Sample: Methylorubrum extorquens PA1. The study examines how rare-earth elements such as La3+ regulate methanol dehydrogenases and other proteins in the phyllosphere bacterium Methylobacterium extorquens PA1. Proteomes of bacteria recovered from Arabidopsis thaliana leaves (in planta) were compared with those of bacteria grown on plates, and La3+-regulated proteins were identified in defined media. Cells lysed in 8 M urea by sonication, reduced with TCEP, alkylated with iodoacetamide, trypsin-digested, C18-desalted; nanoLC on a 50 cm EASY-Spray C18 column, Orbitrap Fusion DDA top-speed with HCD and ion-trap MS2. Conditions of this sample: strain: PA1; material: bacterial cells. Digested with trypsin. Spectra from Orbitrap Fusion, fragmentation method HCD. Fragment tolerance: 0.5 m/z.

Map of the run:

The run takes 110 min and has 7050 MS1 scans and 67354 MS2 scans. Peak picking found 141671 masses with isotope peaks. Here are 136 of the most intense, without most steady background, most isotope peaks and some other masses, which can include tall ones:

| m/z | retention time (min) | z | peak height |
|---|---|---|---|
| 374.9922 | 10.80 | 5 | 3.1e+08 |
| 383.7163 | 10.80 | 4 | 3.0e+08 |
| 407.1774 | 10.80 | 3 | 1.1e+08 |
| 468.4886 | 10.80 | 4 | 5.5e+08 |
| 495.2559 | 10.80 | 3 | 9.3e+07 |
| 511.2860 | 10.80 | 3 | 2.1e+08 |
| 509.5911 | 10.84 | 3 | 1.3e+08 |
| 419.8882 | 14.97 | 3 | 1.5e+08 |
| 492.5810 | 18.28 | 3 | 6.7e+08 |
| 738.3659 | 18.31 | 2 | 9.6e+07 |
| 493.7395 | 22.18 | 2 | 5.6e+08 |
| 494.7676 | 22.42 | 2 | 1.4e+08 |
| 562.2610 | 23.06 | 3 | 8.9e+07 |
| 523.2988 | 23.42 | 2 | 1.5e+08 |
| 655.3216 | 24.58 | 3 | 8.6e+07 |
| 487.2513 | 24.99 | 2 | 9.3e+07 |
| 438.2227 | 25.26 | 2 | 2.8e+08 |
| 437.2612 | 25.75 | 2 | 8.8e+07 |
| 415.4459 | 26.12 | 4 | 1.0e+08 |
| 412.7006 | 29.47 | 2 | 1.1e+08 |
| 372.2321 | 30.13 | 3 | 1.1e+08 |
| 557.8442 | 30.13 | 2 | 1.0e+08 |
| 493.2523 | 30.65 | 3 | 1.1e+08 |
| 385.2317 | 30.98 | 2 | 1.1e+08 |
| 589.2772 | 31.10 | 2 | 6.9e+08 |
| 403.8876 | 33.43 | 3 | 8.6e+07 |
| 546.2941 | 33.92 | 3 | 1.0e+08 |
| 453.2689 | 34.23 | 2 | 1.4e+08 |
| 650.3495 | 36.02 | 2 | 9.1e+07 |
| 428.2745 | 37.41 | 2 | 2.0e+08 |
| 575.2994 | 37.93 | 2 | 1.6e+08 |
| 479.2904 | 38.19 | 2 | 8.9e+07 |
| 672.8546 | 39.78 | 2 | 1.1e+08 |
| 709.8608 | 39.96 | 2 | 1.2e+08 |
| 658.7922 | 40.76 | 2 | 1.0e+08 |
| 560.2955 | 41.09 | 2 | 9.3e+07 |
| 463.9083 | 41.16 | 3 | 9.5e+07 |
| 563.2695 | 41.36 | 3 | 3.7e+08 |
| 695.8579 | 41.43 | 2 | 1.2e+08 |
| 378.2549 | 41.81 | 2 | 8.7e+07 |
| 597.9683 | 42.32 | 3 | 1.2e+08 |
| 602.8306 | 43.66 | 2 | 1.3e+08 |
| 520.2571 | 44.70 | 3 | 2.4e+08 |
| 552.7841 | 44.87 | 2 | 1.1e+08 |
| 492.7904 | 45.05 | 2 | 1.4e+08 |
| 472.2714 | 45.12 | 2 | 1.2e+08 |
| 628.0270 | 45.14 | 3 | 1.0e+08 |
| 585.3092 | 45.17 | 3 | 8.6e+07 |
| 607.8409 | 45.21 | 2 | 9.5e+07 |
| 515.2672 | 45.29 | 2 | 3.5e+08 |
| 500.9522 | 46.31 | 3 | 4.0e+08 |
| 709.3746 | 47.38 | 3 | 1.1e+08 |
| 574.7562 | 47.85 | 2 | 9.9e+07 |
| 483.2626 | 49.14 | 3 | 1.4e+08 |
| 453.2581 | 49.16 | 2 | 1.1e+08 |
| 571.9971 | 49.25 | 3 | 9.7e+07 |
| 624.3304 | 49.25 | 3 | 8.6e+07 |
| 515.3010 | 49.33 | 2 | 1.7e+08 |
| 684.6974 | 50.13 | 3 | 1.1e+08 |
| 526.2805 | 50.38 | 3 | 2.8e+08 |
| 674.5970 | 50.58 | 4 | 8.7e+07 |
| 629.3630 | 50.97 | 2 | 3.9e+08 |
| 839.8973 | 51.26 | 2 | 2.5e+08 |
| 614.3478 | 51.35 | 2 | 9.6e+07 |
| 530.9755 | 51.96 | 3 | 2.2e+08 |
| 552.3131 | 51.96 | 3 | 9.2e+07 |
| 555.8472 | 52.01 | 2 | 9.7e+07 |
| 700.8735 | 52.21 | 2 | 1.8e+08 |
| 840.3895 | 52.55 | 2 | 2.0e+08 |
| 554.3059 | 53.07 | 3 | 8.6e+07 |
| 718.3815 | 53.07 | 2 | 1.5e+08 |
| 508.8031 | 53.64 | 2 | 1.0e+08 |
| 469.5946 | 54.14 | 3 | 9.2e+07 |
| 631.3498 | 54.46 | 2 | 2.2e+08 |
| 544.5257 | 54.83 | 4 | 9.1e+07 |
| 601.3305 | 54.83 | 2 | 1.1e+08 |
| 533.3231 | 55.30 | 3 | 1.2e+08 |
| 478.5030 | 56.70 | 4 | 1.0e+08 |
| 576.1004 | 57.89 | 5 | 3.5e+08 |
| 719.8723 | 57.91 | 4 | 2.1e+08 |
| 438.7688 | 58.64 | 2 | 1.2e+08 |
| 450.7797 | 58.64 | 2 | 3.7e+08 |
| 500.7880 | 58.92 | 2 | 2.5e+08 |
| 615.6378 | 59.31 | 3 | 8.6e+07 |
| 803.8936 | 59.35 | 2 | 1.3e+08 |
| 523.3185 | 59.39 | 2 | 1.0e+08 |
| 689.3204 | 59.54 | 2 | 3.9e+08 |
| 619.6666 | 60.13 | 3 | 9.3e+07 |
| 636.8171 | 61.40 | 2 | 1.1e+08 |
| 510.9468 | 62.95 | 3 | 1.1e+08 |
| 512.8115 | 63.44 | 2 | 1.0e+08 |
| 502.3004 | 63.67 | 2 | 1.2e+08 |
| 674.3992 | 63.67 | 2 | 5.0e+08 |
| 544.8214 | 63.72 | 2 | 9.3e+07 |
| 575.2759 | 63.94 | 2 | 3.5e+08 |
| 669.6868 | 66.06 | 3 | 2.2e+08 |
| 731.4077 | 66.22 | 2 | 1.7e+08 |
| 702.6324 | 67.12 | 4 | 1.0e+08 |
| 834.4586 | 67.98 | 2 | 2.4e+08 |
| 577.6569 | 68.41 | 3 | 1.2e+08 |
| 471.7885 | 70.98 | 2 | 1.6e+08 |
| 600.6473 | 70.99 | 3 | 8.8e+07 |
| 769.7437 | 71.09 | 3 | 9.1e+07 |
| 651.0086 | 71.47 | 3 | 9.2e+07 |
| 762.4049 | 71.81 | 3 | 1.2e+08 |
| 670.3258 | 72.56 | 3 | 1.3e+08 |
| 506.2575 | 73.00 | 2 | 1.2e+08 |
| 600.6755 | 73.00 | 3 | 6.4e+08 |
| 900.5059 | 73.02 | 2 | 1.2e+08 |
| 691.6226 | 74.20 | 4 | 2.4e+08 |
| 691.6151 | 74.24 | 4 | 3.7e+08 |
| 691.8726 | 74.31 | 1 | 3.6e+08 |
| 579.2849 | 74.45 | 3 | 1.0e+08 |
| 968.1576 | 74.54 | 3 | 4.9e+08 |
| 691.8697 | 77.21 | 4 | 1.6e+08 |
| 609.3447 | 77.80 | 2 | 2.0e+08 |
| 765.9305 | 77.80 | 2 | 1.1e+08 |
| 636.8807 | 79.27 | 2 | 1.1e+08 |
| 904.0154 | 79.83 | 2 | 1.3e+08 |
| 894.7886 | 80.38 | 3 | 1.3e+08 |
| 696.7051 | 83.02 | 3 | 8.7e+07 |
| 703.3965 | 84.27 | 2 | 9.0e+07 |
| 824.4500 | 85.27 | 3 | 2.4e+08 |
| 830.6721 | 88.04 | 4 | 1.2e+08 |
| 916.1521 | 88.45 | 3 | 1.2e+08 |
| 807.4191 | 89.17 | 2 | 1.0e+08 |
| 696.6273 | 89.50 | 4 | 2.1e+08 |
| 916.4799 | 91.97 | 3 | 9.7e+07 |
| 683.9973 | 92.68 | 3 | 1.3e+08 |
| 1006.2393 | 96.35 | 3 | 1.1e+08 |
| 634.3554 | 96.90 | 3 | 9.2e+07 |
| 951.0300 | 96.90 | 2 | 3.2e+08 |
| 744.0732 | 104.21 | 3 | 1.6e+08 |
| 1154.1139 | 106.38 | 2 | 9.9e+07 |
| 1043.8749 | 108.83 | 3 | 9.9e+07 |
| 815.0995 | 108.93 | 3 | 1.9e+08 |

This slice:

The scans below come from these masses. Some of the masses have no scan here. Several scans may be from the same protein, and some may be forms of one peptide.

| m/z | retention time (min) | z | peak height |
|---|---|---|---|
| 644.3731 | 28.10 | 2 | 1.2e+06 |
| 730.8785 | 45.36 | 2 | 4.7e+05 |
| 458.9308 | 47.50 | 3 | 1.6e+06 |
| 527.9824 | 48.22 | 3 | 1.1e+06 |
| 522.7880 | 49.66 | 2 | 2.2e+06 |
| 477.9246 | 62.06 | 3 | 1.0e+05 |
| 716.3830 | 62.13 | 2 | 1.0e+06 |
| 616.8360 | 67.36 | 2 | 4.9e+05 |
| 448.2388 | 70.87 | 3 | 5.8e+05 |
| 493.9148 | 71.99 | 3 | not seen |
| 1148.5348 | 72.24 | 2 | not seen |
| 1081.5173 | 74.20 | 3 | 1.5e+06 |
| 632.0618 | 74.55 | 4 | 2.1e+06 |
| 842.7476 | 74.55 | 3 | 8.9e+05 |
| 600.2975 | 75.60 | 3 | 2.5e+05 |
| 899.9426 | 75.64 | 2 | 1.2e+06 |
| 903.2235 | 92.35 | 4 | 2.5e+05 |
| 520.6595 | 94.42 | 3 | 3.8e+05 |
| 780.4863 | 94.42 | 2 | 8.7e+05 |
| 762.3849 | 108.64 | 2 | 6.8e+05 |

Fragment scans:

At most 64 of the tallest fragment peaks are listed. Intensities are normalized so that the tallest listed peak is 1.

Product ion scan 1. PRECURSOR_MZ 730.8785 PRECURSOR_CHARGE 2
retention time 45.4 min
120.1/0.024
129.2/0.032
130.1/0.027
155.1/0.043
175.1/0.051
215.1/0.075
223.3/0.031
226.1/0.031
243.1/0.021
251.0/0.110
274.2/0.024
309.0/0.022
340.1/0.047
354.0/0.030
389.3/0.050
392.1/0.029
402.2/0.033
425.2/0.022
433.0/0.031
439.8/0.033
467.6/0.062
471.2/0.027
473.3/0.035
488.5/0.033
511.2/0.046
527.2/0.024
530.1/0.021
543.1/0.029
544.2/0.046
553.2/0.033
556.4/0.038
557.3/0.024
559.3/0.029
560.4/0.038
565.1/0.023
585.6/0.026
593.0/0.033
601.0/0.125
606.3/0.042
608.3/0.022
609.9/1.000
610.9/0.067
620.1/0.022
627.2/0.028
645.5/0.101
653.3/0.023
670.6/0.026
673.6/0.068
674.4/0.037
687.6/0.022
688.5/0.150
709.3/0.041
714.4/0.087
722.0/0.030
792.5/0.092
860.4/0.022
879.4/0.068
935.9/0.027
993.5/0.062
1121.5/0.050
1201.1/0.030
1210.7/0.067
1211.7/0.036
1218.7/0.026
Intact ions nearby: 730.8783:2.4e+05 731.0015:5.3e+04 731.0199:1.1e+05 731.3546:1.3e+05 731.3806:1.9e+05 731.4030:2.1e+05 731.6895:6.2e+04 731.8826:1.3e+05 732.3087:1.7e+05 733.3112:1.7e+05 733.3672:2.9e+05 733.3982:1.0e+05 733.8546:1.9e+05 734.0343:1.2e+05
Match: LEPGANSFTAAQVR (99%)
Source protein: PepSY domain-containing protein (KEC54_04075, A0AAX3WHE0, Methylorubrum extorquens)
Assignments: y12++ = 609.9 | y12-H2O++ = 601.0 | y6+ = 645.5 | y7+ = 792.5 | a2+ = 215.1 | y8+ = 879.4 | y9+ = 993.5 | y1+ = 175.1 | y11+ = 1121.5 | b3+ = 340.1 | y5+ = 544.2 | y4+ = 473.3 | y3+ = 402.2 | y12+ = 1218.7 | y2+ = 274.2 | imm F = 120.1 | y5-NH3+ = 527.2 | b2+ = 243.1

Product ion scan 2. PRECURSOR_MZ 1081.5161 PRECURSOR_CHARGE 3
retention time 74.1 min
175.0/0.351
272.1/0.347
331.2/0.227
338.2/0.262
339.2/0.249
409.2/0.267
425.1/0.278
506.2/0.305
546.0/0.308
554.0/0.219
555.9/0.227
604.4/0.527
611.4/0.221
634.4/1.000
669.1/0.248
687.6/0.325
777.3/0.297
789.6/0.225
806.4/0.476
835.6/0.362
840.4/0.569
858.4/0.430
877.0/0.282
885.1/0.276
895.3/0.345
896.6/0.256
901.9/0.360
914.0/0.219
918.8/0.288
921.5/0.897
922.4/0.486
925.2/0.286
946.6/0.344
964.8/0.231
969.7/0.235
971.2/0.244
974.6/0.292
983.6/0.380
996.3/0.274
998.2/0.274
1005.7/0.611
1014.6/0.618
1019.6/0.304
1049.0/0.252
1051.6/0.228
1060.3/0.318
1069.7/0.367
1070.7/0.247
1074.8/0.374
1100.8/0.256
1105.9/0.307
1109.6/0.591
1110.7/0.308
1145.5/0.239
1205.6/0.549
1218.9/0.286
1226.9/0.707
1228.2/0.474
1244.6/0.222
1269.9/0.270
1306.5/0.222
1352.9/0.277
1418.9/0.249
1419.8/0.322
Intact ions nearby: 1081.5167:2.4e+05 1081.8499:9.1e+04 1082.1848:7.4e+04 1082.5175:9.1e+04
Match: LSQDFAQRYPLVDGQGNFGNIDGDGPAAYR isolated at M+1 (85%)
Source protein: DNA topoisomerase 4 subunit A (parC, A0A1S1P850, Methylorubrum extorquens)
Assignments: y6+ = 634.4 | y9+ = 921.5 | y23++ = 1226.9 | y28+++ = 1014.6 | b9+ = 1109.6 | y12+ = 1205.6 | y9+ iso1 = 922.4 | y8+ = 806.4 | y1+ = 175.0 | b8+ = 946.6 | b9+ iso1 = 1110.7 | b22++ = 1218.9 | y3+ = 409.2 | y2+ = 338.2 | b12+ = 1418.9

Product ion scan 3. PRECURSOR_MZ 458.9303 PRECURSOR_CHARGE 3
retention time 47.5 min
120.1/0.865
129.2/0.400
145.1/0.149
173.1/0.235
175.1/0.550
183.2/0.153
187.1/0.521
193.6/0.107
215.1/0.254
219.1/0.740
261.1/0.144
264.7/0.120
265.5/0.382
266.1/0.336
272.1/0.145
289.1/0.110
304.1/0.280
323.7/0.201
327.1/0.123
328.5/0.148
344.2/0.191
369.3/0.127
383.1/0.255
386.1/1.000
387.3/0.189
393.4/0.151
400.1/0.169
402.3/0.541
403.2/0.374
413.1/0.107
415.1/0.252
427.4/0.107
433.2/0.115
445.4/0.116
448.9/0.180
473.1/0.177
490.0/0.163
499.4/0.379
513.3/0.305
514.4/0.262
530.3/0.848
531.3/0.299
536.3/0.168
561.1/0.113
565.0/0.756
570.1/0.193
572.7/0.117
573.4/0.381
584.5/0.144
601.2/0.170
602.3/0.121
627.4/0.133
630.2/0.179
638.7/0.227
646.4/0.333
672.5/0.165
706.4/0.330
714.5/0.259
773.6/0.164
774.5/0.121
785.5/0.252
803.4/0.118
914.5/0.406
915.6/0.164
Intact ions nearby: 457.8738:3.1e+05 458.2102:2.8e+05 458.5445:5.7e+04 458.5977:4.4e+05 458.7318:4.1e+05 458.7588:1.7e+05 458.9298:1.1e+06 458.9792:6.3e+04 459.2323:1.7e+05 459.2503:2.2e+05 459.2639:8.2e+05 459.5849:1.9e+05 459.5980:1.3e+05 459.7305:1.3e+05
Match: VFTIEASKLPGGR (50%) / VFTLEASKLPGGR (50%)
The I/L forms fit the peaks equally well.
Source protein: DNA topoisomerase 4 subunit A (parC, A0A1S1P850, Methylorubrum extorquens)
Assignments, assuming the first: y4+ = 386.1 | imm F = 120.1 | y11++ = 565.0 | a2+ = 219.1 | y1+ = 175.1 | y9+ = 914.5 | y5+ = 499.4 | y7+ = 714.5 | y2-NH3+ = 215.1 | y8+ = 785.5 | y12++ = 638.7 | y4+ iso1 = 387.3 | y9+ iso1 = 915.6 | y8++ = 393.4 | y3++ = 145.1 | y6+ = 627.4 | a4+ = 433.2 | y3+ = 289.1 | y4++ = 193.6

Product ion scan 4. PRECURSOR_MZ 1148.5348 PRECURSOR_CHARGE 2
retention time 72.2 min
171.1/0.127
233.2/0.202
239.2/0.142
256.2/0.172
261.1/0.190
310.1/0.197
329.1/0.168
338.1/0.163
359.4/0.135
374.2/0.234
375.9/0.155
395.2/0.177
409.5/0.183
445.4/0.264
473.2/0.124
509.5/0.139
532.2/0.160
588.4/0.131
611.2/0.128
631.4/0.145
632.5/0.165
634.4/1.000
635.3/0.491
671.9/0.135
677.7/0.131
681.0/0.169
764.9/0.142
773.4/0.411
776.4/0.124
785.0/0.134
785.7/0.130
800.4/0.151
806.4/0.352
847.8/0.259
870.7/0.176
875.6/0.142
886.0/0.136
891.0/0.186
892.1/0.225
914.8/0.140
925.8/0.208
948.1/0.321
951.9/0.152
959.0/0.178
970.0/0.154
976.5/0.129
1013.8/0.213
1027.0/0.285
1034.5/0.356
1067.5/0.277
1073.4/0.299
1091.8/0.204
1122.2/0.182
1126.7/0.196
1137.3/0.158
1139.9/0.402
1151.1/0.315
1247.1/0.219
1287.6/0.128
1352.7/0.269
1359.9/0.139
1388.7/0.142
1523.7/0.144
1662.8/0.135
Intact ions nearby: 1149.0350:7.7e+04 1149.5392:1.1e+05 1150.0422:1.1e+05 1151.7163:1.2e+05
Match: YPLVDGQGNFGNIDGDGPAAYR (99%)
Source protein: DNA topoisomerase 4 subunit A (parC, A0A1S1P850, Methylorubrum extorquens)
Assignments: y6+ = 634.4 | y6+ iso1 = 635.3 | b7+ = 773.4 | p-H2O++ = 1139.9 | y10+ = 1034.5 | y8+ = 806.4 | y13+ = 1352.7 | b3+ = 374.2 | a2+ = 233.2 | b2+ = 261.1 | y2+ = 338.1 | y15+ = 1523.7 | b16+ = 1662.8 | b5+ = 588.4 | b4+ = 473.2

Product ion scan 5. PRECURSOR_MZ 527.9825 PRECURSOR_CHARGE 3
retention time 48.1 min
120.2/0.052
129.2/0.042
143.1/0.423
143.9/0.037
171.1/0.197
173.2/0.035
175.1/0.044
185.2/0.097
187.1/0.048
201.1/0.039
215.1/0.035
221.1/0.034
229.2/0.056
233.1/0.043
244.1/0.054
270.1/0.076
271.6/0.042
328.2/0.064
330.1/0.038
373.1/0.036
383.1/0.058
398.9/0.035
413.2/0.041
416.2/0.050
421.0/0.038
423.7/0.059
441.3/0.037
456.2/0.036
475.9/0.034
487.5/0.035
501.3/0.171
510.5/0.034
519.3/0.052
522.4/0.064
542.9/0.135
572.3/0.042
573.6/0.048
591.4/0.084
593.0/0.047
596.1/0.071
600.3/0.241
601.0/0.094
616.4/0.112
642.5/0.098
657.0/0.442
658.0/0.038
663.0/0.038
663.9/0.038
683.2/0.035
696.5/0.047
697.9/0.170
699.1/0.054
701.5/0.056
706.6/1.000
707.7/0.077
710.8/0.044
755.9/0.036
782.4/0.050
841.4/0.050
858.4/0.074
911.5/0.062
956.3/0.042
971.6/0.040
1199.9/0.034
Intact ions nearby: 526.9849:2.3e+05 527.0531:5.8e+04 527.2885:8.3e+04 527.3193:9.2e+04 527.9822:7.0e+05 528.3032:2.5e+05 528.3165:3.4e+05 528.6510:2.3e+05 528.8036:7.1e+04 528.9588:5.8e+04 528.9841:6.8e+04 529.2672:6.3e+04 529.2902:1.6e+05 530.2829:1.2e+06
Match: AVVLDLLNKDTRPK (99%)
Source protein: Lipoyl synthase (lipA, A9W6I4, Methylorubrum extorquens)
Assignments: y12++ = 706.6 | y11++ = 657.0 | a2+ = 143.1 | y10++ = 600.3 | b2+ = 171.1 | y4+ = 501.3 | y12-NH3++ or y12-H2O++ = 697.9 | y9++ = 542.9 | y5+ = 616.4 | y10-H2O++ = 591.4 | b3+ = 270.1 | y7+ = 858.4 | y2+ = 244.1 | y7-NH3+ = 841.4 | y8+ = 971.6 | y13++ = 755.9

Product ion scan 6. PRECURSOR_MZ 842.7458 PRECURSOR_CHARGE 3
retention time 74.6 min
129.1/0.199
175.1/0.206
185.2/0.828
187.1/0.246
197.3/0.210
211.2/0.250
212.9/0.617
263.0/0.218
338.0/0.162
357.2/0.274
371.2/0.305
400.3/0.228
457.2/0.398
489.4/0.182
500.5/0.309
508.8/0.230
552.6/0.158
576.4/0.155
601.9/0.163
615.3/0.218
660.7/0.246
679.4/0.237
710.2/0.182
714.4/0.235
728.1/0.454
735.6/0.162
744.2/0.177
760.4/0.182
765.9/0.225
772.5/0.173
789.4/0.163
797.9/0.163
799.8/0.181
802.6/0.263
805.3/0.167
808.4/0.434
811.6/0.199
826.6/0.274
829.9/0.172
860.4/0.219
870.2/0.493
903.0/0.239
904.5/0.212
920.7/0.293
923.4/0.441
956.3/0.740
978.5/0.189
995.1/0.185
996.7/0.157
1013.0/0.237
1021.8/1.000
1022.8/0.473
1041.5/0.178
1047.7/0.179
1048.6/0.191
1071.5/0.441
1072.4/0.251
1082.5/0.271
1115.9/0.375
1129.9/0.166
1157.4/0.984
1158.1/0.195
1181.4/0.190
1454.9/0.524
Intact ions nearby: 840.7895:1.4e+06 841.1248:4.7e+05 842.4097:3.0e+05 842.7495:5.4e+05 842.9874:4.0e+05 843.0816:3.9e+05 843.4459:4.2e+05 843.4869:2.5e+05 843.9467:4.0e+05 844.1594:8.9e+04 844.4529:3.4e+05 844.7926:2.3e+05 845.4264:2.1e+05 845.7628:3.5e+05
Match: IVGDVMGDFHPHGDQAIYDALVR isolated at M+1 (60%)
Source protein: DNA topoisomerase 4 subunit A (parC, A0A1S1P850, Methylorubrum extorquens), if the peptide is right
Assignments: y18++ = 1021.8 | y21++ = 1157.4 | a2+ = 185.2 | y17++ = 956.3 | y13+ = 1454.9 | y15++ = 870.2 | y13++ = 728.1 | b10+ or y19++ = 1071.5 | y8+ = 920.7 | y12++ = 679.4 | b6+ = 615.3 | y1+ = 175.1 | y9+ = 1048.6 | b16-H2O++ = 829.9 | y11-H2O++ = 601.9

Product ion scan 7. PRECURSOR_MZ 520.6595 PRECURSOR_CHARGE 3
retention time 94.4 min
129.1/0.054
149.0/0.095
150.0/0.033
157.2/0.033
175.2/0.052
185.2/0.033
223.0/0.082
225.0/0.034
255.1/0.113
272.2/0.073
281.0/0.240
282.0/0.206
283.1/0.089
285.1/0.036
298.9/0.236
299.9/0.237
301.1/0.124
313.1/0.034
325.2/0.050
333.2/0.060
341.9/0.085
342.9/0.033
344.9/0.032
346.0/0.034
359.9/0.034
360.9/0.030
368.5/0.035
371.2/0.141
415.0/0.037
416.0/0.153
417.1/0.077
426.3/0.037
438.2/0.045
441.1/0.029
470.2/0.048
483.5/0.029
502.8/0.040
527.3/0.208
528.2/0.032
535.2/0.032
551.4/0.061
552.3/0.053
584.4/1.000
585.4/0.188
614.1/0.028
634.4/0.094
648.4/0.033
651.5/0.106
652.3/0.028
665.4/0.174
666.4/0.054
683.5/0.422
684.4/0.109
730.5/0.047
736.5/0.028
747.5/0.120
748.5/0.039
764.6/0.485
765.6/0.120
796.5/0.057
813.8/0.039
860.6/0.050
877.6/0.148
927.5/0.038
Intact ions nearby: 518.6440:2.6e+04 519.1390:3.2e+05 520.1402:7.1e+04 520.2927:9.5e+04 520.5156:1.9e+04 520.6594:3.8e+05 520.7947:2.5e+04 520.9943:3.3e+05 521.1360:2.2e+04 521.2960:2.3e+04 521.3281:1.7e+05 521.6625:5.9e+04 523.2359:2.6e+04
Match: IPLNLNVLVGGVVPR (99%)
Source protein: DNA topoisomerase 4 subunit A (parC, A0A1S1P850, Methylorubrum extorquens)
Assignments: y6+ = 584.4 | b7+ = 764.6 | y7+ = 683.5 | y5+ = 527.3 | y6+ iso1 = 585.4 | b6+ = 665.4 | b8+ = 877.6 | y3+ = 371.2 | b7+ iso1 = 765.6 | y2-NH3+ = 255.1 | y7+ iso1 = 684.4 | y2+ = 272.2 | b5+ = 551.4 | y8+ = 796.5 | b6+ iso1 = 666.4 | y1+ = 175.2 | y4+ = 470.2 | b4+ = 438.2 | b6-NH3+ = 648.4 | y1-H2O+ = 157.2 | y5+ iso1 = 528.2

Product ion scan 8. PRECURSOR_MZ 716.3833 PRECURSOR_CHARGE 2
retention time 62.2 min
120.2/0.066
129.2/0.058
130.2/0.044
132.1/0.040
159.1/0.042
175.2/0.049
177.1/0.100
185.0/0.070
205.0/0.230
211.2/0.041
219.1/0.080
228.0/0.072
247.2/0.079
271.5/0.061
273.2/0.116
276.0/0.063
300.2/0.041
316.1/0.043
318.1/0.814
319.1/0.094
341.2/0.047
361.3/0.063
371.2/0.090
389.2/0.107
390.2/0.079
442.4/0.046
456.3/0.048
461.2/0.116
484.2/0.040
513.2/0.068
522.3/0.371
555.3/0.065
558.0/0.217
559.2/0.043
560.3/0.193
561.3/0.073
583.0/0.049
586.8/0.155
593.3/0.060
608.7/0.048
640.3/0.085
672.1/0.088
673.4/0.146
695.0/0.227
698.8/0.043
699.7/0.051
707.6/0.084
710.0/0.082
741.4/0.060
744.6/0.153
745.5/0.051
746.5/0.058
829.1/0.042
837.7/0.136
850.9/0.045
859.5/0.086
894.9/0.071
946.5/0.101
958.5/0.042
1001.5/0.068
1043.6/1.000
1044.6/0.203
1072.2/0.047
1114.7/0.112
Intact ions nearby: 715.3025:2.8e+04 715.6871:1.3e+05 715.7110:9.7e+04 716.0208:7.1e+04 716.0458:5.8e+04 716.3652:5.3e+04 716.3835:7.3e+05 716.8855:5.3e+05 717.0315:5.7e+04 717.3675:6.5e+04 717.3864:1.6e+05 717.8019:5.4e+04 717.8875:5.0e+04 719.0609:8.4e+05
Match: GFIAPSDALVANTR (99%)
Source protein: DNA topoisomerase 4 subunit A (parC, A0A1S1P850, Methylorubrum extorquens)
Assignments: y10+ = 1043.6 | b3+ = 318.1 | y10++ = 522.3 | b2+ = 205.0 | y11++ = 558.0 | y10+ iso1 = 1044.6 | y5+ = 560.3 | y7+ = 744.6 | y6+ = 673.4 | y4+ = 461.2 | y11+ = 1114.7 | b4+ = 389.2 | y9+ = 946.5 | a2+ = 177.1 | b4-H2O+ = 371.2 | y8+ = 859.5 | p-H2O++ = 707.6 | y3+ = 390.2 | y5+ iso1 = 561.3 | imm F = 120.2 | b6-H2O+ = 555.3 | a4+ = 361.3 | y2+ = 276.0 | b8-H2O+ = 741.4 | y7+ iso1 = 745.5 | y1+ = 175.2 | b3-H2O+ = 300.2

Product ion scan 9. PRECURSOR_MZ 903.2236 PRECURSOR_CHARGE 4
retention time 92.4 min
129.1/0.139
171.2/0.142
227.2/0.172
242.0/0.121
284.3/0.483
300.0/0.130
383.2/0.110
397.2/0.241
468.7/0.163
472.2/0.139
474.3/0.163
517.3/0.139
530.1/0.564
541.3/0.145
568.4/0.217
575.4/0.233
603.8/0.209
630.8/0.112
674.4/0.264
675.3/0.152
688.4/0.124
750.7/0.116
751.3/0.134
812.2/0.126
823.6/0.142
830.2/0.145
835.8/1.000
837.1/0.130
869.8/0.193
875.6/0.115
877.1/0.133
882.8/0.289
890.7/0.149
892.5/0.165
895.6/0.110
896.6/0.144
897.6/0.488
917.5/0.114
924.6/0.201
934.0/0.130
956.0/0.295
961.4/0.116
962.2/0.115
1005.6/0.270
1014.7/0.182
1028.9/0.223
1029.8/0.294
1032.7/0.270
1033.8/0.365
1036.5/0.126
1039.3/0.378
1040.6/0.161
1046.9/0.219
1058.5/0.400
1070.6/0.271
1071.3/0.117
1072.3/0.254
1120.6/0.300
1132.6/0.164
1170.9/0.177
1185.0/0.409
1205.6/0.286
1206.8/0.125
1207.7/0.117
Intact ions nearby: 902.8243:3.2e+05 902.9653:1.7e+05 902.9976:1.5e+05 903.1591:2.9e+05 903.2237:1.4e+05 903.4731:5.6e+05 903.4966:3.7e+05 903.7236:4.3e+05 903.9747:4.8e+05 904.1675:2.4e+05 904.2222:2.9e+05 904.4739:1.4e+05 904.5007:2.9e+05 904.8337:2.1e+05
Match: AVLLVPAEGDHVAVC[Carbamidomethyl]SSDKLMLVFPASEVTELGR (90%)
Source protein: DNA topoisomerase 4 subunit A (parC, A0A1S1P850, Methylorubrum extorquens)
Assignments: y10++ = 530.1 | b3+ = 284.3 | y10+ = 1058.5 | y24+++ = 882.8 | y11+ = 1205.6 | y6+ = 674.4 | b4+ = 397.2 | y5+ or b6-H2O+ = 575.4 | y4+ = 474.3 | y6+ iso1 = 675.3 | b2+ = 171.2 | y23+++ = 837.1 | y9+ = 961.4 | y16++ = 895.6

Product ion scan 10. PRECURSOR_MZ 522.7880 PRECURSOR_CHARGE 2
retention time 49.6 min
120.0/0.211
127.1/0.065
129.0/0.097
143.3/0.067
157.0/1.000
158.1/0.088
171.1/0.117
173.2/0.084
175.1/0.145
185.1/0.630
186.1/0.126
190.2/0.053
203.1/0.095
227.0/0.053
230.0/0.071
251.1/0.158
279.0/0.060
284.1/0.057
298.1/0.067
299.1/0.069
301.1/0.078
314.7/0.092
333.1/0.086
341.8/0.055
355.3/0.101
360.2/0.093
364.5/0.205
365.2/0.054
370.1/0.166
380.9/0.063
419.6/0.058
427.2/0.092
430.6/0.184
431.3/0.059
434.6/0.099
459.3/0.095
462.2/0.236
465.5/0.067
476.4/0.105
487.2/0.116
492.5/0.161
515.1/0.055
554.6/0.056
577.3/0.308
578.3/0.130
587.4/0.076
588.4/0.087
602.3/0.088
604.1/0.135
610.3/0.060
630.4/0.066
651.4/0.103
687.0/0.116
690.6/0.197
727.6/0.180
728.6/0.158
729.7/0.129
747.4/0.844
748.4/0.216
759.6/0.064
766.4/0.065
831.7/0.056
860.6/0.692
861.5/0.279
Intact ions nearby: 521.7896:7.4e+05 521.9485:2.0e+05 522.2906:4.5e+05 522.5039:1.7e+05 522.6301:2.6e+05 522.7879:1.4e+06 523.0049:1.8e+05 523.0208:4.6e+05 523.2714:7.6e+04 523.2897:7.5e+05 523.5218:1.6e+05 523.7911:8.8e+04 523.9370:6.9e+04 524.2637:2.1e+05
Match: AILGLDEGTR (99%)
Source protein: DNA topoisomerase 4 subunit A (parC, A0A1S1P850, Methylorubrum extorquens)
Assignments: a2+ = 157.0 | y7+ = 747.4 | y8+ = 860.6 | b2+ = 185.1 | y5+ = 577.3 | y8+ iso1 = 861.5 | y4+ = 462.2 | y7+ iso1 = 748.4 | y6+ = 690.6 | y1+ = 175.1 | y5+ iso1 = 578.3 | b4+ = 355.3 | y3+ = 333.1 | b3+ = 298.1

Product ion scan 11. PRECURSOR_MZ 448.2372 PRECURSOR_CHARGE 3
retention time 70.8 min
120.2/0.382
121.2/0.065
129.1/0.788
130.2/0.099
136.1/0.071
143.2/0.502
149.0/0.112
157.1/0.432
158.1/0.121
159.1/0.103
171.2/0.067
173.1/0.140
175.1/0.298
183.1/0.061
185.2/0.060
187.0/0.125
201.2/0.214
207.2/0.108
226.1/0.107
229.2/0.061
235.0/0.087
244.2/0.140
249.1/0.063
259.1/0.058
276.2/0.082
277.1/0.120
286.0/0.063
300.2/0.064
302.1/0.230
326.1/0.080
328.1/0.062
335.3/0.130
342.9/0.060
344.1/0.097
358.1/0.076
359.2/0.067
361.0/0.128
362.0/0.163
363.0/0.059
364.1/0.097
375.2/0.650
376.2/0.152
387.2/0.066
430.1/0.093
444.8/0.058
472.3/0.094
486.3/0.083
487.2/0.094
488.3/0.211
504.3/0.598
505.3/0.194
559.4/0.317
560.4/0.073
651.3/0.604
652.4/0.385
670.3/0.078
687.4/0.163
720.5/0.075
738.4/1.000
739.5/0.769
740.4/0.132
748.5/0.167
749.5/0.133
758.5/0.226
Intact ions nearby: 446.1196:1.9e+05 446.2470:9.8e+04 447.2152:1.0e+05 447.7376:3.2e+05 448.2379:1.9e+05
Match: GIDADIAQAIAER (99%)
Source protein: Transporter substrate-binding domain-containing protein (KEC54_07700, A0AAX3WLI3, Methylorubrum extorquens)
Assignments: y3+ = 375.2 | a2+ = 143.2 | y1-H2O+ = 157.1 | y5+ = 559.4 | y1+ = 175.1 | y7+ = 758.5 | y4+ = 488.3 | y6+ = 687.4 | y3+ iso1 = 376.2 | y6++ = 344.1 | b5+ = 472.3 | y6-NH3+ = 670.3 | y3-NH3+ = 358.1 | y5+ iso1 = 560.4 | b2+ = 171.2

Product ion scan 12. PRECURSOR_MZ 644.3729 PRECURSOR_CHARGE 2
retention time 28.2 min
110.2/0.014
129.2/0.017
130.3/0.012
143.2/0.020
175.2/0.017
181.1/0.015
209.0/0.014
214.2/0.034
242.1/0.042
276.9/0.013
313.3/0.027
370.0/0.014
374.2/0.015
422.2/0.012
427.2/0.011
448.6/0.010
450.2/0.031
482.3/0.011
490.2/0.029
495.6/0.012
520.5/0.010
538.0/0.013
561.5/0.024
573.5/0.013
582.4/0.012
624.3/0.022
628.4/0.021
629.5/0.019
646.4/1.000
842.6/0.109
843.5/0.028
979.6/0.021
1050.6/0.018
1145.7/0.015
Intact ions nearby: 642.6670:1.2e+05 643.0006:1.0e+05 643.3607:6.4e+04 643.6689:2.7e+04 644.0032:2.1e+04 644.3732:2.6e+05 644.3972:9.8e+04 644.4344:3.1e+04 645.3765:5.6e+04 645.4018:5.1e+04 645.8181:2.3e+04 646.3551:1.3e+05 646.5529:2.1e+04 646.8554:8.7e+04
Match: not identified

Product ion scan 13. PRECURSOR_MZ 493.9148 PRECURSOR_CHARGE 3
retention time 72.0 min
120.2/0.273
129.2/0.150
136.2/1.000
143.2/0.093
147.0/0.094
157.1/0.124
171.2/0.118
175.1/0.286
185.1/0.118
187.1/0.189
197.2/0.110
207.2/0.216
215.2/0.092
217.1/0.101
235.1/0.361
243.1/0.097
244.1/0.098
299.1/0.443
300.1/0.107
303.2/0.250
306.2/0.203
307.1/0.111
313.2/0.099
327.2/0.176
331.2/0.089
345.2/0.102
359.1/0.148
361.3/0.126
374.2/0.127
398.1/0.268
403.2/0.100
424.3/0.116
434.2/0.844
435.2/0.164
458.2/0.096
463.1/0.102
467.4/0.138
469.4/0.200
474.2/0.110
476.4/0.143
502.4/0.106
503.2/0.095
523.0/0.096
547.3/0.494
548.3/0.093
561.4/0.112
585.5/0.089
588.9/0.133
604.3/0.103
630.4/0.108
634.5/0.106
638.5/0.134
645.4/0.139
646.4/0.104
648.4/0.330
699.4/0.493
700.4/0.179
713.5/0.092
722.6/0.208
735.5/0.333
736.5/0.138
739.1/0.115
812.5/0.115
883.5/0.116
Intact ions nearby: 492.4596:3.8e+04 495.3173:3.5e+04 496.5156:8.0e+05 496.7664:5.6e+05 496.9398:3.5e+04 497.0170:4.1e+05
Match: YYAYALSTIMQR (99%)
Source protein: DNA topoisomerase 4 subunit A (parC, A0A1S1P850, Methylorubrum extorquens)
Assignments: imm Y = 136.2 | y3+ = 434.2 | y4+ = 547.3 | a2+ = 299.1 | y6+ = 735.5 | y5+ = 648.4 | y1+ = 175.1 | b3+ = 398.1 | y2+ = 303.2 | b2+ = 327.2 | y3+ iso1 = 435.2 | b8++ = 467.4 | y6+ iso1 = 736.5 | y1-H2O+ = 157.1 | a5+ = 604.3 | y4+ iso1 = 548.3

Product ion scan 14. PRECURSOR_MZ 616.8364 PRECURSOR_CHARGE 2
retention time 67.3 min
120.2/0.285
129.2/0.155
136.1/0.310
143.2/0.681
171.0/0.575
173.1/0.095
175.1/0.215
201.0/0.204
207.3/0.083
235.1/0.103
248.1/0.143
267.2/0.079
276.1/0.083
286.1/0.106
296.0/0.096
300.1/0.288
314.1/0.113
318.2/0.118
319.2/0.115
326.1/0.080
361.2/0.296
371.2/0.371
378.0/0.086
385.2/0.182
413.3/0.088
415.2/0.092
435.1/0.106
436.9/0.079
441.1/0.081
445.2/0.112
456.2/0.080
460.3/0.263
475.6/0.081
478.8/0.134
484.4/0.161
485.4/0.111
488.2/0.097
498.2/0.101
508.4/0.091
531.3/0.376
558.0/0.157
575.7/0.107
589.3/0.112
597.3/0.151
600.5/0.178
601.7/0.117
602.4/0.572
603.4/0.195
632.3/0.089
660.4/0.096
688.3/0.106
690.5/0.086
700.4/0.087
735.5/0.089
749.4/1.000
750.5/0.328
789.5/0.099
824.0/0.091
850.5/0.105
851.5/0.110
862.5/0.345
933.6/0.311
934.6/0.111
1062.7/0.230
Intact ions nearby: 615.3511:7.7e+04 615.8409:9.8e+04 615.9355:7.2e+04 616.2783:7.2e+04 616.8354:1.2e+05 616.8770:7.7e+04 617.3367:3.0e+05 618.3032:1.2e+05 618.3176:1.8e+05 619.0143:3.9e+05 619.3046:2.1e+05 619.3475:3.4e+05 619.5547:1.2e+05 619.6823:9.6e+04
Match: AVEALFAAVGER (99%)
Source protein: Putative short-chain dehydrogenase/reductase (TK0001_0948, A0A2N9AK64, Methylorubrum extorquens)
Assignments: y7+ = 749.4 | a2+ = 143.2 | b2+ = 171.0 | y6+ = 602.4 | y5+ = 531.3 | b4+ = 371.2 | y8+ = 862.5 | y7+ iso1 = 750.5 | y9+ = 933.6 | y3+ = 361.2 | b3+ = 300.1 | imm F = 120.2 | y4+ = 460.3 | y10+ = 1062.7 | y1+ = 175.1 | y6+ iso1 = 603.4 | b5+ = 484.4 | y9+ iso1 = 934.6 | a5+ = 456.2 | b9++ = 436.9

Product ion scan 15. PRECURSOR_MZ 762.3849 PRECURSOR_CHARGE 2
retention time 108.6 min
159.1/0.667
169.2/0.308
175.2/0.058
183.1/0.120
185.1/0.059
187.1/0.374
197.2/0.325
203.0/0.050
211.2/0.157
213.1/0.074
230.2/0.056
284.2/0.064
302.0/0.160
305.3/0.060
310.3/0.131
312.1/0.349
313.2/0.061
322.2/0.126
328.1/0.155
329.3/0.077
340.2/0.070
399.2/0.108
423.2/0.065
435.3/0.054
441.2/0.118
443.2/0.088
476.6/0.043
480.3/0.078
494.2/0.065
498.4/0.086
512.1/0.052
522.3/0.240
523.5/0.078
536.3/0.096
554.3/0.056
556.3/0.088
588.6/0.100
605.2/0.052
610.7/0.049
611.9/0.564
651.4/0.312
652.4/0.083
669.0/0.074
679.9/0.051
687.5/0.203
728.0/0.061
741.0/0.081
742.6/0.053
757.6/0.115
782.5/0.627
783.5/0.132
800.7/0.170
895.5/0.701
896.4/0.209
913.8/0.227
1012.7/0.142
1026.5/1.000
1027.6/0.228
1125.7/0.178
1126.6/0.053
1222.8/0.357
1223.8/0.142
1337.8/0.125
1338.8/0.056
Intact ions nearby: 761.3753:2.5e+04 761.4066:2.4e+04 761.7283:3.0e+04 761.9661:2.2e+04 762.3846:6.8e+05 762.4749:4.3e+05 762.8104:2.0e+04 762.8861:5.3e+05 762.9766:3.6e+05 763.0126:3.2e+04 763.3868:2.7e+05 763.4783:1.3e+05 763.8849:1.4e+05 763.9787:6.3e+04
Match: SVDPVMLMESLFR (99%)
Source protein: DNA topoisomerase 4 subunit A (parC, A0A1S1P850, Methylorubrum extorquens)
Assignments: y8+ = 1026.5 | y7+ = 895.5 | a2+ = 159.1 | y6+ = 782.5 | y10++ = 611.9 | b2+ = 187.1 | y10+ = 1222.8 | y5+ = 651.4 | b2-H2O+ = 169.2 | y4+ = 522.3 | y8+ iso1 = 1027.6 | y7+ iso1 = 896.4 | y9+ = 1125.7 | b3+ = 302.0 | y10+ iso1 = 1223.8 | y6+ iso1 = 783.5 | y2+ = 322.2 | y11+ = 1337.8 | b4+ = 399.2 | b5+ = 498.4 | y5+ iso1 = 652.4 | b5-H2O+ = 480.3 | b3-H2O+ = 284.2 | y2-NH3+ = 305.3 | y1+ = 175.2 | y11+ iso1 = 1338.8 | y9-H2O++ = 554.3 | y3+ = 435.3 | b7+ = 742.6 | y9+ iso1 = 1126.6

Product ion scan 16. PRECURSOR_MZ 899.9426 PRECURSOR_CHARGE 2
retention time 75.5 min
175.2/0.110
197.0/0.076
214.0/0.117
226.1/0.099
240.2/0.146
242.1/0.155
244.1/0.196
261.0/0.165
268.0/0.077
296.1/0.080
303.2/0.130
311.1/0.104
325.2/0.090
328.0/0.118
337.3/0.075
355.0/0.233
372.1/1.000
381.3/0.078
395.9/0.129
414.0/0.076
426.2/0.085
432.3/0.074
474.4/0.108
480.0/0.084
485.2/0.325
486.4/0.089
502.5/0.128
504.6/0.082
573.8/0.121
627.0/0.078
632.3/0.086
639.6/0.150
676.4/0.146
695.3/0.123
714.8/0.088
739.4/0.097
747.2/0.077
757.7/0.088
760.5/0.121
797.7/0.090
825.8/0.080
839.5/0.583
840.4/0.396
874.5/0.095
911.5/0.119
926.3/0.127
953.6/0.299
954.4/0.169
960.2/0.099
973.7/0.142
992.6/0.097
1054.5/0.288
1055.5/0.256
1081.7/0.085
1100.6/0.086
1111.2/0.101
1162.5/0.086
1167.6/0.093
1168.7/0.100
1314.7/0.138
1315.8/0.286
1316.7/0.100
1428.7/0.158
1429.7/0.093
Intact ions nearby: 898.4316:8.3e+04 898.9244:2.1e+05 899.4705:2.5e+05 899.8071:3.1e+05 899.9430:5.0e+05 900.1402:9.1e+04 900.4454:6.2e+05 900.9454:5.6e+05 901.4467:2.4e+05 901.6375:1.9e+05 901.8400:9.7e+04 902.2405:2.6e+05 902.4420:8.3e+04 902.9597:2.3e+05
Match: NEQIFLTNPYFEQR (99%)
Source protein: Transporter substrate-binding domain-containing protein (KEC54_07700, A0AAX3WLI3, Methylorubrum extorquens)
Assignments: b3+ = 372.1 | y6+ = 839.5 | y6+ iso1 = 840.4 | b4+ = 485.2 | y8+ = 1054.5 | b3-NH3+ = 355.0 | b2+ = 244.1 | y10+ = 1314.7 | y2+ = 303.2 | y1+ = 175.2 | b2-H2O+ = 226.1 | y9+ = 1167.6 | b4+ iso1 = 486.4 | b5+ = 632.3 | y3+ = 432.3

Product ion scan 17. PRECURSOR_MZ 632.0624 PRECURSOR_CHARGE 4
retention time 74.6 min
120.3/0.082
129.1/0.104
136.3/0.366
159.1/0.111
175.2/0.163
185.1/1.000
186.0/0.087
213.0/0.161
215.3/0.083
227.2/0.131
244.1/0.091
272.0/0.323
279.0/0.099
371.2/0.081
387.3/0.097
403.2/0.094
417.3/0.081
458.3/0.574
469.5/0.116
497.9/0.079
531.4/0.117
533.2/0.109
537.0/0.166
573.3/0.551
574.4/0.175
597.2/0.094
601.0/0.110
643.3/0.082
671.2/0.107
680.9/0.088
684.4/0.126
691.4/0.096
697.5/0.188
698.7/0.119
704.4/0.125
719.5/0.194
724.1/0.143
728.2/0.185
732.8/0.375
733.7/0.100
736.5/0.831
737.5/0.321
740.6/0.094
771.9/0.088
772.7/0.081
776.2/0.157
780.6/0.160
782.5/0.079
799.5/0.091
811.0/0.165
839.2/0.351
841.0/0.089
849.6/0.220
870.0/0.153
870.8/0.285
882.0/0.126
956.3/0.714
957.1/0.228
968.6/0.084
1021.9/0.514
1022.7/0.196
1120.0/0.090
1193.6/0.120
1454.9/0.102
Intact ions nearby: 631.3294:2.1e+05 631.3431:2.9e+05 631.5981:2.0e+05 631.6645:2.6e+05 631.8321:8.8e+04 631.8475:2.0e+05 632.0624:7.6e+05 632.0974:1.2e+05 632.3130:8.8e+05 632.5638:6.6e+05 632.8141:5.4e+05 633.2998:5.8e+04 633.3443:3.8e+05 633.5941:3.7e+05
Match: IVGDVMGDFHPHGDQAIYDALVR (99%)
Source protein: DNA topoisomerase 4 subunit A (parC, A0A1S1P850, Methylorubrum extorquens)
Assignments: a2+ = 185.1 | y6+ = 736.5 | y17++ = 956.3 | y4+ = 458.3 | y5+ = 573.3 | y18++ = 1021.9 | imm Y = 136.3 | b16++ = 839.2 | y6+ iso1 = 737.5 | y7+ = 849.6 | y13++ = 728.2 | y5+ iso1 = 574.4 | y1+ = 175.2 | b2+ = 213.0 | y15++ = 870.0 | y14+++ = 531.4 | y13+ = 1454.9 | y3+ = 387.3 | y21+++ = 771.9 | imm F = 120.3

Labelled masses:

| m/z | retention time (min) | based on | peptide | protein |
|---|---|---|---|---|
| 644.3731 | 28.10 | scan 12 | unassigned | - |
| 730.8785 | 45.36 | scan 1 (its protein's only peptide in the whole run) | LEPGANSFTAAQVR | PepSY domain-containing protein (A0AAX3WHE0) (rests on one peptide) |
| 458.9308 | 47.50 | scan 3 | VFTIEASKLPGGR (I or L uncertain) | parC |
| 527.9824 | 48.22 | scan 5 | AVVLDLLNKDTRPK | lipA |
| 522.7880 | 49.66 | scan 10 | AILGLDEGTR | parC |
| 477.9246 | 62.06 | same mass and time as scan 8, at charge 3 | GFIAPSDALVANTR | parC |
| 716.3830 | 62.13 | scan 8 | GFIAPSDALVANTR | parC |
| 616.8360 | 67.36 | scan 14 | AVEALFAAVGER | Putative short-chain dehydrogenase/reductase (A0A2N9AK64) |
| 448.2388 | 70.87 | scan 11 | GIDADIAQAIAER | Transporter substrate-binding domain-containing protein (A0AAX3WLI3) |
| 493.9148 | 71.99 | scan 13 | YYAYALSTIMQR | parC |
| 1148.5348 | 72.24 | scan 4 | YPLVDGQGNFGNIDGDGPAAYR | parC |
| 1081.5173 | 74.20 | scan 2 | LSQDFAQRYPLVDGQGNFGNIDGDGPAAYR isolated at M+1 | parC |
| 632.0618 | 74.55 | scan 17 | IVGDVMGDFHPHGDQAIYDALVR | parC |
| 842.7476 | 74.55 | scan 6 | IVGDVMGDFHPHGDQAIYDALVR isolated at M+1 (uncertain) | parC, if the peptide is right |
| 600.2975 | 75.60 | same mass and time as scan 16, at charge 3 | NEQIFLTNPYFEQR | Transporter substrate-binding domain-containing protein (A0AAX3WLI3) |
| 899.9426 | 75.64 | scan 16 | NEQIFLTNPYFEQR | Transporter substrate-binding domain-containing protein (A0AAX3WLI3) |
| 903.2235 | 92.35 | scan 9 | AVLLVPAEGDHVAVC[Carbamidomethyl]SSDKLMLVFPASEVTELGR | parC |
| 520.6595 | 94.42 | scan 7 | IPLNLNVLVGGVVPR | parC |
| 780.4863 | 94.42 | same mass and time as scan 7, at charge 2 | IPLNLNVLVGGVVPR | parC |
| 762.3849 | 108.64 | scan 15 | SVDPVMLMESLFR | parC |

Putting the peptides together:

- Scans 2, 3, 4, 7, 8, 9, 10, 13, 15 and 17: 10 peptides of DNA topoisomerase 4 subunit A (parC, A0A1S1P850, Methylorubrum extorquens). These scans cover residues 26-37, 74-126, 315-327, 335-349, 568-580, 619-632 and 636-679 of its 748 residues. Scan 6 may belong here too.
- Scans 11 and 16: 2 peptides of Transporter substrate-binding domain-containing protein (KEC54_07700, A0AAX3WLI3, Methylorubrum extorquens). These scans cover residues 61-73 and 124-137 of its 289 residues.